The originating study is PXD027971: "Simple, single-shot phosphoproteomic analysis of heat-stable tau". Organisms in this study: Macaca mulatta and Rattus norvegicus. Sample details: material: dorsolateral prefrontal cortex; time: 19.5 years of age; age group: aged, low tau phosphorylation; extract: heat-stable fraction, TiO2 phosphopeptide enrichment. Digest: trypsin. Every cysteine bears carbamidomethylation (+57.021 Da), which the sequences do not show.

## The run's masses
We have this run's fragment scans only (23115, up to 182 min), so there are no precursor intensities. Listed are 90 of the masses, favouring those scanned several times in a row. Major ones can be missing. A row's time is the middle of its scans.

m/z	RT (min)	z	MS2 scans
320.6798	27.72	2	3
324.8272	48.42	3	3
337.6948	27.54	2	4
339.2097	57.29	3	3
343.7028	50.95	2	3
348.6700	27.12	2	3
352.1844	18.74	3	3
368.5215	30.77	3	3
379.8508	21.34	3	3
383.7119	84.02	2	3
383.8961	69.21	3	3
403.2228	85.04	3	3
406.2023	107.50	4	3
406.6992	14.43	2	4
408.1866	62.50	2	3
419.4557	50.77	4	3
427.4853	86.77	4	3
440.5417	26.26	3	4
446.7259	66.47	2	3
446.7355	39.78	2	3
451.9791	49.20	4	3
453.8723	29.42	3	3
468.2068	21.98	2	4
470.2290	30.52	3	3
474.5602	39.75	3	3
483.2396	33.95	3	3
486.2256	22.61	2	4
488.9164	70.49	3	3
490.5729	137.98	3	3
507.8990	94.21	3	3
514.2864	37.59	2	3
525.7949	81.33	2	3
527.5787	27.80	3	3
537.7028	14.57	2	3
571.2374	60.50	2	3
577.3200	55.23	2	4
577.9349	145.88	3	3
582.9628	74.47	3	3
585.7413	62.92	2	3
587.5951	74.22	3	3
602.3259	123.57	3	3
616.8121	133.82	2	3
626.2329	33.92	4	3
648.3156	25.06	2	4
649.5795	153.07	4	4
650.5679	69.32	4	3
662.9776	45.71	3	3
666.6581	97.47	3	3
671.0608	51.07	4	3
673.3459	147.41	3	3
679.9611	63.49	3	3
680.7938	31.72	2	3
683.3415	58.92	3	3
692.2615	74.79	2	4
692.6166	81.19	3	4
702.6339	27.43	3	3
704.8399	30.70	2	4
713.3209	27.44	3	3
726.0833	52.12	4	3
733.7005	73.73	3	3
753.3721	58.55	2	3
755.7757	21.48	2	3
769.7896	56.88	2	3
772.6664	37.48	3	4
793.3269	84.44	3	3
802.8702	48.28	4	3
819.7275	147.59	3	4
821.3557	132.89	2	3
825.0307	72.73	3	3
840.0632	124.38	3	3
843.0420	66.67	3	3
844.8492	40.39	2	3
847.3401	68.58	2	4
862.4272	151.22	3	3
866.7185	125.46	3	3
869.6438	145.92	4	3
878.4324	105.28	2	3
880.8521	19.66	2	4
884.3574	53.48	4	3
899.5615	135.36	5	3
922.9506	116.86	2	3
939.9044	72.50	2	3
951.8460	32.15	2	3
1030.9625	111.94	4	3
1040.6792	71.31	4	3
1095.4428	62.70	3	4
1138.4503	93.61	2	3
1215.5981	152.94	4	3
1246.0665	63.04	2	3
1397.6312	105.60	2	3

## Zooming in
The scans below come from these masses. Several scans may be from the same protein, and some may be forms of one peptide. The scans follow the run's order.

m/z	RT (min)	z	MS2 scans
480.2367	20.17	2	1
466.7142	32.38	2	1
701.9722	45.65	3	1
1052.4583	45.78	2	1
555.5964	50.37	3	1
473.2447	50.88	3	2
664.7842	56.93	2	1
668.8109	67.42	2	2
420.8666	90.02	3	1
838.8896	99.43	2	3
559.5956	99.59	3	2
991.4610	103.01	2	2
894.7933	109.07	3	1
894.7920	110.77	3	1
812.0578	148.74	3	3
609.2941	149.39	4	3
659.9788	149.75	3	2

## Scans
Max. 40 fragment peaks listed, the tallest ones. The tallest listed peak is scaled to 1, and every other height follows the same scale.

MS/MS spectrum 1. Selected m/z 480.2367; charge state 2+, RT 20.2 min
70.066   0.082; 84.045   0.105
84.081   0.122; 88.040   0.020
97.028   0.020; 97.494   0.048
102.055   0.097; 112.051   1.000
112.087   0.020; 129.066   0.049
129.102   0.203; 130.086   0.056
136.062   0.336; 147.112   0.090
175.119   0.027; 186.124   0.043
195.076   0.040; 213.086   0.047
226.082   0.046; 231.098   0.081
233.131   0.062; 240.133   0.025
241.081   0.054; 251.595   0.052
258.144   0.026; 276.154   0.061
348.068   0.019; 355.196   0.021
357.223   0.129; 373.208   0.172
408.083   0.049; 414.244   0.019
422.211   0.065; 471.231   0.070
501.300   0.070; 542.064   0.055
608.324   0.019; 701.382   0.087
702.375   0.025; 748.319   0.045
Marked peaks:
ion	m/z
immonium P	70.066
immonium E-H2O	84.045
immonium K-NH3	84.081
a1	102.055
y1-H2O	129.102
y1-NH3	130.086
y1	147.112
a2	231.098
b2-H2O	241.081
y2-H2O	258.144
y2	276.154
y3-H2O	355.196
y3	373.208
precursor-H2O^2	471.231
y4	501.300
y6	701.382
ID: EEAEKPEK
Reliability: very strong
From: Glucosidase 2 subunit beta (PRKCSH, F7C6C6)

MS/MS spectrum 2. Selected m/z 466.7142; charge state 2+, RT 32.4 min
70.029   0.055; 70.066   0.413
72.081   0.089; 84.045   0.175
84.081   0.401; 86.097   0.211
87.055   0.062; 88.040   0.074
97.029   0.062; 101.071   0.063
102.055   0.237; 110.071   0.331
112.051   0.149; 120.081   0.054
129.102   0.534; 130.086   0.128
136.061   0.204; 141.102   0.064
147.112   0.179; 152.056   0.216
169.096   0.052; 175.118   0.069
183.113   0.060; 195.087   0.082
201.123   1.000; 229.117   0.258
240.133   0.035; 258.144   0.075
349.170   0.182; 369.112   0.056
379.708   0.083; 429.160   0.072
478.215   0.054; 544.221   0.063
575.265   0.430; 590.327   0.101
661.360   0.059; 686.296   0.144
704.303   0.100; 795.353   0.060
Marked peaks:
ion	m/z
immonium P	70.066
immonium E-H2O	84.045
immonium K-NH3	84.081
immonium L/I	86.097
a1	88.040
immonium E	102.055
y1-H2O	129.102
y1-NH3	130.086
y1	147.112
a2	201.123
b2	229.117
y3	349.170
int PESD	429.160
y4	478.215
y5	575.265
y6-H2O	686.296
y6	704.303
ID: DLEPESDK
Reliability: very strong
From: Apoptotic chromatin condensation inducer in the nucleus (ACIN1, A0A1D5QZ94)

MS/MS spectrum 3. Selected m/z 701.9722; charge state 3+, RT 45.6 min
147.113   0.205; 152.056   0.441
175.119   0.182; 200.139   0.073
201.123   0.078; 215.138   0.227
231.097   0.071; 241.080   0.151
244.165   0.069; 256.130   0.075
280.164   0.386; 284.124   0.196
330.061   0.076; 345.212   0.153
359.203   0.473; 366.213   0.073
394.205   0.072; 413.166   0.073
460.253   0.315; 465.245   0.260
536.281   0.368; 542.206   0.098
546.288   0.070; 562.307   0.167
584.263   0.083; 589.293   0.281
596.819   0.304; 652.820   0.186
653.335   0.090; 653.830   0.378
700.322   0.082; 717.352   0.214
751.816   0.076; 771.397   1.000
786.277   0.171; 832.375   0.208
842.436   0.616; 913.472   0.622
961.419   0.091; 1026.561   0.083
Marked peaks:
ion	m/z
y1	175.119
b2	201.123
int PGE	284.124
y3	359.203
int PGEE	413.166
y4	460.253
int PGEEE	542.206
b6-H2O	584.263
y5	589.293
y6-NH3	700.322
y6	717.352
y13^2	751.816
y7	832.375
y8	961.419
ID: LSEGSQPGEEEEDQETPSR
Reliability: very strong
From: Apoptotic chromatin condensation inducer in the nucleus (ACIN1, A0A1D5QZ94)

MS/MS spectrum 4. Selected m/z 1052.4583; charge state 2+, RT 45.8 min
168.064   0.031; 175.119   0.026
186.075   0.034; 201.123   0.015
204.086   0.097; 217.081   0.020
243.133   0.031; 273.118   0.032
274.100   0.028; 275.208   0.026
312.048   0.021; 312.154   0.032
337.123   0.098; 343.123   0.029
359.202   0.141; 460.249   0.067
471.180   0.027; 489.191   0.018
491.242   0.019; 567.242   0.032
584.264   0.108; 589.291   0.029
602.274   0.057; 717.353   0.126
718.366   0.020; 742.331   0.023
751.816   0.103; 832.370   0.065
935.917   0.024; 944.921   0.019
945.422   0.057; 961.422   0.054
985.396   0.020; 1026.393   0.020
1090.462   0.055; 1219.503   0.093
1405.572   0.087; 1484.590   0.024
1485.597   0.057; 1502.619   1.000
The same neutral mass as scan 3, in a different charge state and at about the same time. The peaks in common include that scan's y1, y3, y4, y5, y6, y7, y8 and y13^2.
Marked peaks:
ion	m/z
y1	175.119
b2	201.123
int SE	217.081
int GSQ	273.118
int SEG	274.100
b3-H2O	312.154
y3	359.202
y4	460.249
b6-H2O	584.264
y5	589.291
b6	602.274
y6	717.353
y13^2	751.816
y7	832.370
y8	961.422
y9	1090.462
y10	1219.503
y12	1405.572
y13-H2O	1484.590
y13-NH3	1485.597
y13	1502.619
ID: LSEGSQPGEEEEDQETPSR
Reliability: strong
From: Apoptotic chromatin condensation inducer in the nucleus (ACIN1, A0A1D5QZ94)

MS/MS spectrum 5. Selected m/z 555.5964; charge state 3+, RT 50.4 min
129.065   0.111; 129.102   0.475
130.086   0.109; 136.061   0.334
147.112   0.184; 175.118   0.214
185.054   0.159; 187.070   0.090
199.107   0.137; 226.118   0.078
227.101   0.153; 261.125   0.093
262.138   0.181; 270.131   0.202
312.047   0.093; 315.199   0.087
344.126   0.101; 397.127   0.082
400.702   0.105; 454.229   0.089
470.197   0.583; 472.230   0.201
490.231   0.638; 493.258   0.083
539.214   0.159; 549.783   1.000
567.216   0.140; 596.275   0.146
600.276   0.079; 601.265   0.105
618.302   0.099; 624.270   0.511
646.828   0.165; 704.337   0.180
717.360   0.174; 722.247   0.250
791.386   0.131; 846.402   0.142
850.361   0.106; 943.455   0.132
Marked peaks:
ion	m/z
y1-H2O	129.102
y1-NH3	130.086
y1	147.112
b2	187.070
y11^2	704.337
b8	850.361
ID: (ac)-GSARSEGYY(ph)PISKK
Reliability: very weak
Next best: (ac)-GSARSEGYYPIS(ph)KK (very weak)
Positional isomers that this scan does not fully resolve.
From: [histone H3]-lysine(4) N-methyltransferase (Setd1a, A0A0G2K6T6, Rattus norvegicus), if the peptide is right

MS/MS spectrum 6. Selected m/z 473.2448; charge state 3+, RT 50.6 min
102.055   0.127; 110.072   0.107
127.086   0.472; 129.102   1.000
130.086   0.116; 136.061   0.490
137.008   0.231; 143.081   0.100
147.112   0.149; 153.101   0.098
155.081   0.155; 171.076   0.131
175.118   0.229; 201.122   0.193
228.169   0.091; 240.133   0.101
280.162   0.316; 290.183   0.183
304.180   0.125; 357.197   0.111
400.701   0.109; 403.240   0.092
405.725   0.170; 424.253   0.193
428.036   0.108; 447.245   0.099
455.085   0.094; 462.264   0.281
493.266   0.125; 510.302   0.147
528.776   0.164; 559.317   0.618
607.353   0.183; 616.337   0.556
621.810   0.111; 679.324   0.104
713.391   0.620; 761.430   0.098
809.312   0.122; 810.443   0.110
Marked peaks:
ion	m/z
int PG-CO	127.086
int PG	155.081
y1	175.118
int SL	201.122
b2	228.169
y5^2	280.162
b6-H3PO4^2	304.180
y7^2	357.197
y8^2	405.725
y9-H3PO4^2	447.245
y4	462.264
b5-H3PO4	510.302
y5	559.317
b6-H3PO4	607.353
y6	616.337
y7	713.391
b8-H3PO4	761.430
y8	810.443
ID: VKAQT(ph)PPGPSLSR
Reliability: very strong
From: Serine/arginine repetitive matrix 2 (SRRM2, A0A1D5RIX1)

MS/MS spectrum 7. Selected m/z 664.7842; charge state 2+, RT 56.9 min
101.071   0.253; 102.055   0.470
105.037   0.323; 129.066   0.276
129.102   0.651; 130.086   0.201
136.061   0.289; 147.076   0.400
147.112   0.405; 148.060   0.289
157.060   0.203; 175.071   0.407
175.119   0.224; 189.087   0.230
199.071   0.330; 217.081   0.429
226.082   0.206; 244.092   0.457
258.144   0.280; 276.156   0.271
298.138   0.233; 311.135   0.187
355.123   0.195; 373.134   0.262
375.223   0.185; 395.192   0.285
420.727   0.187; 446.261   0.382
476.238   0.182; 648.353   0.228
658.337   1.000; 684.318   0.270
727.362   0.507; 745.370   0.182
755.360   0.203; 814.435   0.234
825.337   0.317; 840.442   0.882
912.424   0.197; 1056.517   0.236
Marked peaks:
ion	m/z
immonium E	102.055
y1-H2O	129.102
y1-NH3	130.086
a2	147.076
y1	147.112
b2-H2O	157.060
b2	175.071
int SE-CO	189.087
int SE-H2O	199.071
int SE	217.081
b3-H2O	244.092
y2-H2O	258.144
y2	276.156
b4-H2O	373.134
y3	375.223
y8-H3PO4^2	420.727
y4	446.261
y6	658.337
y7-H3PO4	727.362
y7	825.337
y8-H3PO4	840.442
y10-H3PO4	1056.517
ID: SSSELS(ph)PDAVEK
Reliability: very strong
From: Serine/arginine repetitive matrix 2 (SRRM2, A0A1D5RIX1)

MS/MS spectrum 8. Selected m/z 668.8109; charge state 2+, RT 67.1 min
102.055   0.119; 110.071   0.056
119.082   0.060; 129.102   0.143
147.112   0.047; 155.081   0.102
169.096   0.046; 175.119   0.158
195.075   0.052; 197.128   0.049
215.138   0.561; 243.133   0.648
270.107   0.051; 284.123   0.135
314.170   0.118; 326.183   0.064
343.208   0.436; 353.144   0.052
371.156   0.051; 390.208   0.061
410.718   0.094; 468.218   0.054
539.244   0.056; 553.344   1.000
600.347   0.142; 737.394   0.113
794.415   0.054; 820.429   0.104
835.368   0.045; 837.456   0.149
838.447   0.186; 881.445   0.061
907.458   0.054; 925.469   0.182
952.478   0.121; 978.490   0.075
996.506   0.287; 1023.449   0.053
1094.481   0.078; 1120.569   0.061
Marked peaks:
ion	m/z
immonium E	102.055
int PA	169.096
y1	175.119
a2	215.138
b2	243.133
b3	314.170
y3-NH3	326.183
y3	343.208
y5	553.344
y7-H3PO4	737.394
y7	835.368
y8-H3PO4	838.447
y9-H3PO4	925.469
y10-H3PO4	996.506
y9	1023.449
y10	1094.481
ID: LEASTS(ph)DPLPAR
Reliability: very strong
From: PH and SEC7 domain-containing protein 1 (PSD, H9FX94)

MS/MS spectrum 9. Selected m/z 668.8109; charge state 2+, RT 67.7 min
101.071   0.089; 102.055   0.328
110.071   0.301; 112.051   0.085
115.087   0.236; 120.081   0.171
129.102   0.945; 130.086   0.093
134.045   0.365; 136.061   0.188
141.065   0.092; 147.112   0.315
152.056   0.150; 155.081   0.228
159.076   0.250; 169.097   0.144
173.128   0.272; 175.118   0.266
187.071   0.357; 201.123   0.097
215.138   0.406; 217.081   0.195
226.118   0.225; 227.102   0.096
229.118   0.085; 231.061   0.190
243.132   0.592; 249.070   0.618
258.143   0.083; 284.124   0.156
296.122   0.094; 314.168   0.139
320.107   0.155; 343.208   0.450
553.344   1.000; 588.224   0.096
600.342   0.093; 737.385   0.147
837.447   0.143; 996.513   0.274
The same precursor as scan 8. Recurring here: scan 8's b2, b3, y1, y3 and y5.
Marked peaks:
ion	m/z
immonium E	102.055
y1	175.118
a2	215.138
b2	243.132
b3	314.168
y3	343.208
y5	553.344
y7-H3PO4	737.385
y10-H3PO4	996.513
ID: LEASTS(ph)DPLPAR
Reliability: moderate
Next best: LEAS(ph)TSDPLPAR (very weak); LEAST(ph)SDPLPAR (very weak)
Positional isomers that this scan does not fully resolve.
From: PH and SEC7 domain-containing protein 1 (PSD, H9FX94)

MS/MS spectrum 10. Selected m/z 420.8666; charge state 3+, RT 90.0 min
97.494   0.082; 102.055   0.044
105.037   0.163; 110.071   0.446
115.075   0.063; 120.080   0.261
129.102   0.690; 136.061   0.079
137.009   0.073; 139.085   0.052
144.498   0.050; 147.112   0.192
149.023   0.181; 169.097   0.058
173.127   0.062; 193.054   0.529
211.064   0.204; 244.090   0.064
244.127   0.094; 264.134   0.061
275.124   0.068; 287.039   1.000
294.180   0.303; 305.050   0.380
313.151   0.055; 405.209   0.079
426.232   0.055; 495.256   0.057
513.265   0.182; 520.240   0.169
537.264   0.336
Marked peaks:
ion	m/z
immonium E	102.055
immonium F	120.080
y1-H2O	129.102
y1	147.112
b2	244.127
y2	294.180
b3-H3PO4	313.151
y3-H2O	405.209
b4-H3PO4	426.232
b5-H3PO4	513.265
y4-NH3	520.240
y4	537.264
ID: KDS(ph)LSINEFK
Reliability: moderate
Next best: KDSLS(ph)INEFK (very weak)
Positional isomers that this scan does not fully resolve.
From: Protein S100-A13 (S100A13, G7MDR8)

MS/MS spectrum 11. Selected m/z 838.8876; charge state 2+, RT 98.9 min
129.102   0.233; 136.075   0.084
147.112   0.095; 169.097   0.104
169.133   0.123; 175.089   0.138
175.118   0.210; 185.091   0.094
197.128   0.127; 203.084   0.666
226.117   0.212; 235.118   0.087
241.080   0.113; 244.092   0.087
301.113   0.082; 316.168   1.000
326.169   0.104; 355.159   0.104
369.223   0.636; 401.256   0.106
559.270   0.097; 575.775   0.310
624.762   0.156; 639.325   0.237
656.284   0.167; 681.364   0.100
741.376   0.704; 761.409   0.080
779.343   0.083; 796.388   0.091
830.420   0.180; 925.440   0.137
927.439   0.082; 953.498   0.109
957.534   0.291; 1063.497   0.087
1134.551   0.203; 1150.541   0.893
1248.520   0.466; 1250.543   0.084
Marked peaks:
ion	m/z
a2	175.089
y1	175.118
b2	203.084
int PQ	226.117
b3	316.168
int PQE	355.159
y3	369.223
y11-H3PO4^2	575.775
y11^2	624.762
y7-H3PO4	681.364
y7	779.343
y8-H3PO4	796.388
y9-H3PO4	925.440
y11-H3PO4	1150.541
y11	1248.520
ID: MALLPQEDATAS(ph)PPR
Reliability: strong
Next best: MALLPQEDAT(ph)ASPPR (very weak)
Positional isomers that this scan does not fully resolve.
From: Serine/arginine repetitive matrix 2 (SRRM2, A0A1D5RIX1)

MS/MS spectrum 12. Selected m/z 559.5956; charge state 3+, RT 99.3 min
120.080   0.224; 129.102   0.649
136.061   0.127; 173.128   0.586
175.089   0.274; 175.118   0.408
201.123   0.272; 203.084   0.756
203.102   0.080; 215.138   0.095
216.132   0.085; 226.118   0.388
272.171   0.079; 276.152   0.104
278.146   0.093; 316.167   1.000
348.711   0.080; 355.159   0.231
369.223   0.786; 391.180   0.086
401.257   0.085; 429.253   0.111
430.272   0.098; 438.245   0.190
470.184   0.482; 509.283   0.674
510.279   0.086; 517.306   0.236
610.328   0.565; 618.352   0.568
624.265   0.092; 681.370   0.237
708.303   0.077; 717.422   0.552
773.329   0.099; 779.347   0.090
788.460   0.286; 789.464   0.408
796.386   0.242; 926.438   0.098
Same neutral mass as scan 11, at another charge and at about the same time. The peaks in common include that scan's b2, b3, y1, y3 and y7.
Marked peaks:
ion	m/z
a2	175.089
y1	175.118
b2	203.084
int PQ	226.118
y2	272.171
b3	316.167
int PQE	355.159
y3	369.223
a4	401.257
b4	429.253
y4-H3PO4	438.245
int PQED	470.184
y5-H3PO4	509.283
y6-H3PO4	610.328
y7-H3PO4	681.370
y6	708.303
y7	779.347
y8-H3PO4	796.386
ID: MALLPQEDATAS(ph)PPR
Reliability: very strong
From: Serine/arginine repetitive matrix 2 (SRRM2, A0A1D5RIX1)
Further peaks fit a co-eluting peptide: TVEEAENIAVTSGVVR [z=3] - b2 201.123, y4 430.272, y5 517.306, y6 618.352, y7 717.422, b7 773.329, y8 788.460

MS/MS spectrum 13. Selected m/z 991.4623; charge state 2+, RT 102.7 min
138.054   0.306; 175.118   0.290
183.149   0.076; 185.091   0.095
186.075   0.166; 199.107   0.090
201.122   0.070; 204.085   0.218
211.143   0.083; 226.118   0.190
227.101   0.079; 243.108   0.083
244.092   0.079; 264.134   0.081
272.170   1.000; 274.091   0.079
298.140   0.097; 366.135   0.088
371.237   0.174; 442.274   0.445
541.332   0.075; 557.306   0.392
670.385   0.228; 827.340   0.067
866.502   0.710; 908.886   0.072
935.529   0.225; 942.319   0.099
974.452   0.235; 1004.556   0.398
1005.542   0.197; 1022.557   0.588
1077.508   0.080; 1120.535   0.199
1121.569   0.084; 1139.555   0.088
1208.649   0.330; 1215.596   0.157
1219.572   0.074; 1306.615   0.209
Marked peaks:
ion	m/z
y1	175.118
int NQ	243.108
y2	272.170
y3	371.237
y4	442.274
y5	557.306
y6	670.385
y8	866.502
y9-H3PO4	935.529
y10-H3PO4	1022.557
y10	1120.535
y12-H3PO4	1208.649
y12	1306.615
ID: AGMSSNQSVSS(ph)PVLDAVPR
Reliability: strong
From: Serine/arginine repetitive matrix 2 (SRRM2, A0A1D5RIX1)

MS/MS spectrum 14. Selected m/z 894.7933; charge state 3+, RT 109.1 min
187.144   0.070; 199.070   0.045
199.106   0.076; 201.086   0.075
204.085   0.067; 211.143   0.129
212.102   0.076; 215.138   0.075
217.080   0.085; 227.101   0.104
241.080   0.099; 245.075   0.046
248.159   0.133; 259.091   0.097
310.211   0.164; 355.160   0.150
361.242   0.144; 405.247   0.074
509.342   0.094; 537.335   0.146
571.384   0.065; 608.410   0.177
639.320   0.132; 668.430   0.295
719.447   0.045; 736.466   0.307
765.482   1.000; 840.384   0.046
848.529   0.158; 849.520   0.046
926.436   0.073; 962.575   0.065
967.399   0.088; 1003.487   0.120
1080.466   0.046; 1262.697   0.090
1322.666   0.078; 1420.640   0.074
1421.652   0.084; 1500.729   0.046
Marked peaks:
ion	m/z
int LT-CO	187.144
int SE-H2O	199.070
int PE-CO	199.106
int PL	211.143
int LT	215.138
int SE	217.080
int PE	227.101
int EE-H2O	241.080
y2	248.159
int EE	259.091
int PLV	310.211
int QPE	355.160
y3	361.242
int PPPL	405.247
b5	509.342
int PLVVQ	537.335
y5	571.384
b6	608.410
y6	668.430
b7-NH3	719.447
b7	736.466
y7	765.482
b12	1262.697
y12-H3PO4	1322.666
y12	1420.640
y12 iso1	1421.652
ID: KAPLVVQPEQTASEEET(ph)PPPLLTK
Reliability: strong
From: Apoptotic chromatin condensation inducer in the nucleus (ACIN1, A0A1D5QZ94)

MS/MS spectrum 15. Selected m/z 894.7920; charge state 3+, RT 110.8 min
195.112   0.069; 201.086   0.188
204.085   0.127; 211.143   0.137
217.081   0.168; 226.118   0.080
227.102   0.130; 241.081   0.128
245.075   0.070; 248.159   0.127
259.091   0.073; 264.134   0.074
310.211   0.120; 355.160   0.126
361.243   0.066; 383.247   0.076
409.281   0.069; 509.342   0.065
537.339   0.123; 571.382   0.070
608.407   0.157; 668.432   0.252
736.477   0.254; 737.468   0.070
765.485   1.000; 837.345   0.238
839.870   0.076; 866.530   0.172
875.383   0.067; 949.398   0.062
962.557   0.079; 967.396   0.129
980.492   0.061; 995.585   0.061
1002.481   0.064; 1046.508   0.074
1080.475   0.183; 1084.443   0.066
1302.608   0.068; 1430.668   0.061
Same precursor as scan 14, but 2 min later. A modification may sit on another residue here, which would move the fragments between the two sites. The peaks in common include that scan's b5, b6, b7, y2, y3, y5, y6 and y7.
Marked peaks:
ion	m/z
int PP	195.112
int PL	211.143
int QP	226.118
int PE	227.102
int EE-H2O	241.081
y2	248.159
int EE	259.091
int PLV	310.211
int QPE	355.160
y3	361.243
y7^2	383.247
int PLVV	409.281
b5	509.342
int PLVVQ	537.339
y5	571.382
b6	608.407
y6	668.432
b7	736.477
y7	765.485
y8	866.530
b9	962.557
y9	995.585
ID: KAPLVVQPEQTAS(ph)EEETPPPLLTK
Reliability: weak
Next best: KAPLVVQPEQT(ph)ASEEETPPPLLTK (very weak)
Positional isomers that this scan does not fully resolve.
From: Apoptotic chromatin condensation inducer in the nucleus (ACIN1, A0A1D5QZ94)

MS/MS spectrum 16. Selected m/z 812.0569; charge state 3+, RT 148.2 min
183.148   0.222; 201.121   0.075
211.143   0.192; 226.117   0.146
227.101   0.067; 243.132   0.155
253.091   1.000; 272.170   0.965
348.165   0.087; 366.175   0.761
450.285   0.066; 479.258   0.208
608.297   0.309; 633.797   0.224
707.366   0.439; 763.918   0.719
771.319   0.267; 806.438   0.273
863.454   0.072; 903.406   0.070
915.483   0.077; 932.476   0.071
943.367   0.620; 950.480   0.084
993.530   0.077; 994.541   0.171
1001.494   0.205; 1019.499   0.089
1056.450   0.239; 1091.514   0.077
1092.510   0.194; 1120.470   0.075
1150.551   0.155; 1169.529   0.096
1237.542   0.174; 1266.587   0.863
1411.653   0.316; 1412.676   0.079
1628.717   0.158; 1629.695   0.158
Marked peaks:
ion	m/z
int PL-CO	183.148
int PL	211.143
int IE	243.132
b2	253.091
b3-H2O	348.165
b3	366.175
b4	479.258
b5	608.297
y11^2	633.797
b6	707.366
y6	771.319
b7	806.438
b8	863.454
b9-H2O	932.476
y8	943.367
b9	950.480
b10-H2O	1019.499
y9	1056.450
b11-H2O	1150.551
y10	1169.529
y11	1266.587
y15	1628.717
ID: DHIIEVVGSSMPLIGDHQDEDK
Reliability: very strong
From: Synapsin-1 (SYN1, H9EU66)

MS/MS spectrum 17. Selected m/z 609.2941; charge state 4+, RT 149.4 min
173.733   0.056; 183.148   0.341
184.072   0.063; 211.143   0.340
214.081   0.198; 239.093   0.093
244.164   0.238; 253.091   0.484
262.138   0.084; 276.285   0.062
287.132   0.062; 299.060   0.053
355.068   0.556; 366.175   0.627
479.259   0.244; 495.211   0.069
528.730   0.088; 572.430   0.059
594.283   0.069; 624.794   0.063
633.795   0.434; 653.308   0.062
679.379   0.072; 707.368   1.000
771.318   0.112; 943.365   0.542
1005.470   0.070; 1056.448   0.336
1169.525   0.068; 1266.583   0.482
Same neutral mass as scan 16, at another charge. Recurring here: scan 16's b4, b6, y6, y8, y9, y10, y11 and y11^2.
Marked peaks:
ion	m/z
int PL-CO	183.148
int PL	211.143
b2	253.091
y2	262.138
b3	366.175
b4	479.259
y9^2	528.730
y11-H2O^2	624.794
y11^2	633.795
b6	707.368
y6	771.318
y8	943.365
y9	1056.448
y10	1169.525
y11	1266.583
ID: DHIIEVVGSSMPLIGDHQDEDK
Reliability: strong
From: Synapsin-1 (SYN1, H9EU66)

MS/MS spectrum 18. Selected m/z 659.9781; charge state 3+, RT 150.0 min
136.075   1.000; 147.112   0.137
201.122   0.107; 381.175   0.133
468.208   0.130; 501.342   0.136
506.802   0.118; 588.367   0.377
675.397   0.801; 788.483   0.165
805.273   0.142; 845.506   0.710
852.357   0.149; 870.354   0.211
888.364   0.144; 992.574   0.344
Marked peaks:
ion	m/z
immonium Y	136.075
y1	147.112
int LS	201.122
int PPGE	381.175
int PPGES	468.208
y4	501.342
y5	588.367
y6	675.397
y7	788.483
b8-H2O	805.273
y8	845.506
b9-H3PO4	888.364
y9	992.574
ID: SST(ph)PPGESYFGLSSLQLK
Reliability: weak
Next best: S(ph)STPPGESYFGLSSLQLK (very weak); SS(ph)TPPGESYFGLSSLQLK (very weak); SSTPPGES(ph)YFGLSSLQLK (very weak)
Positional isomers that this scan does not fully resolve.
From: Serine/arginine repetitive matrix 2 (SRRM2, A0A1D5RIX1)

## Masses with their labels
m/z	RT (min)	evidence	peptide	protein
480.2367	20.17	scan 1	EEAEKPEK	PRKCSH
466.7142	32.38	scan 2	DLEPESDK	ACIN1
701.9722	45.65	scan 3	LSEGSQPGEEEEDQETPSR	ACIN1
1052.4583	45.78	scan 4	LSEGSQPGEEEEDQETPSR	ACIN1
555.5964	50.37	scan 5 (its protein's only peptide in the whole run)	(ac)-GSARSEGYY(ph)PISKK (only a guess)	Setd1a, if the peptide is right (rests on one peptide)
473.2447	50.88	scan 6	VKAQT(ph)PPGPSLSR	SRRM2
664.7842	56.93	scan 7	SSSELS(ph)PDAVEK	SRRM2
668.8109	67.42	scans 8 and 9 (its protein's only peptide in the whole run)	LEASTS(ph)DPLPAR	PSD (rests on one peptide)
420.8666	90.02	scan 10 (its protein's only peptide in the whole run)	KDS(ph)LSINEFK (site uncertain)	S100A13 (rests on one peptide)
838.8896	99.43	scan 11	MALLPQEDATAS(ph)PPR (site uncertain)	SRRM2
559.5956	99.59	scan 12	MALLPQEDATAS(ph)PPR	SRRM2
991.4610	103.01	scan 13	AGMSSNQSVSS(ph)PVLDAVPR	SRRM2
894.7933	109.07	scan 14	KAPLVVQPEQTASEEET(ph)PPPLLTK	ACIN1
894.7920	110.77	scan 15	KAPLVVQPEQTAS(ph)EEETPPPLLTK (site uncertain)	ACIN1
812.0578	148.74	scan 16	DHIIEVVGSSMPLIGDHQDEDK	SYN1
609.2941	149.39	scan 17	DHIIEVVGSSMPLIGDHQDEDK	SYN1
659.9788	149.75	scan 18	SST(ph)PPGESYFGLSSLQLK (site uncertain)	SRRM2

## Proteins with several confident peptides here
- Scans 2, 3, 4, 14 and 15: 3 peptides of Apoptotic chromatin condensation inducer in the nucleus (ACIN1, A0A1D5QZ94). These scans cover residues 239-257, 397-420 and 516-523 of its 1340 residues.
- Scans 6, 7, 11, 12, 13 and 18: 5 peptides of Serine/arginine repetitive matrix 2 (SRRM2, A0A1D5RIX1). These scans cover residues 999-1011, 1041-1058, 1168-1182 and 1382-1412 of its 2752 residues.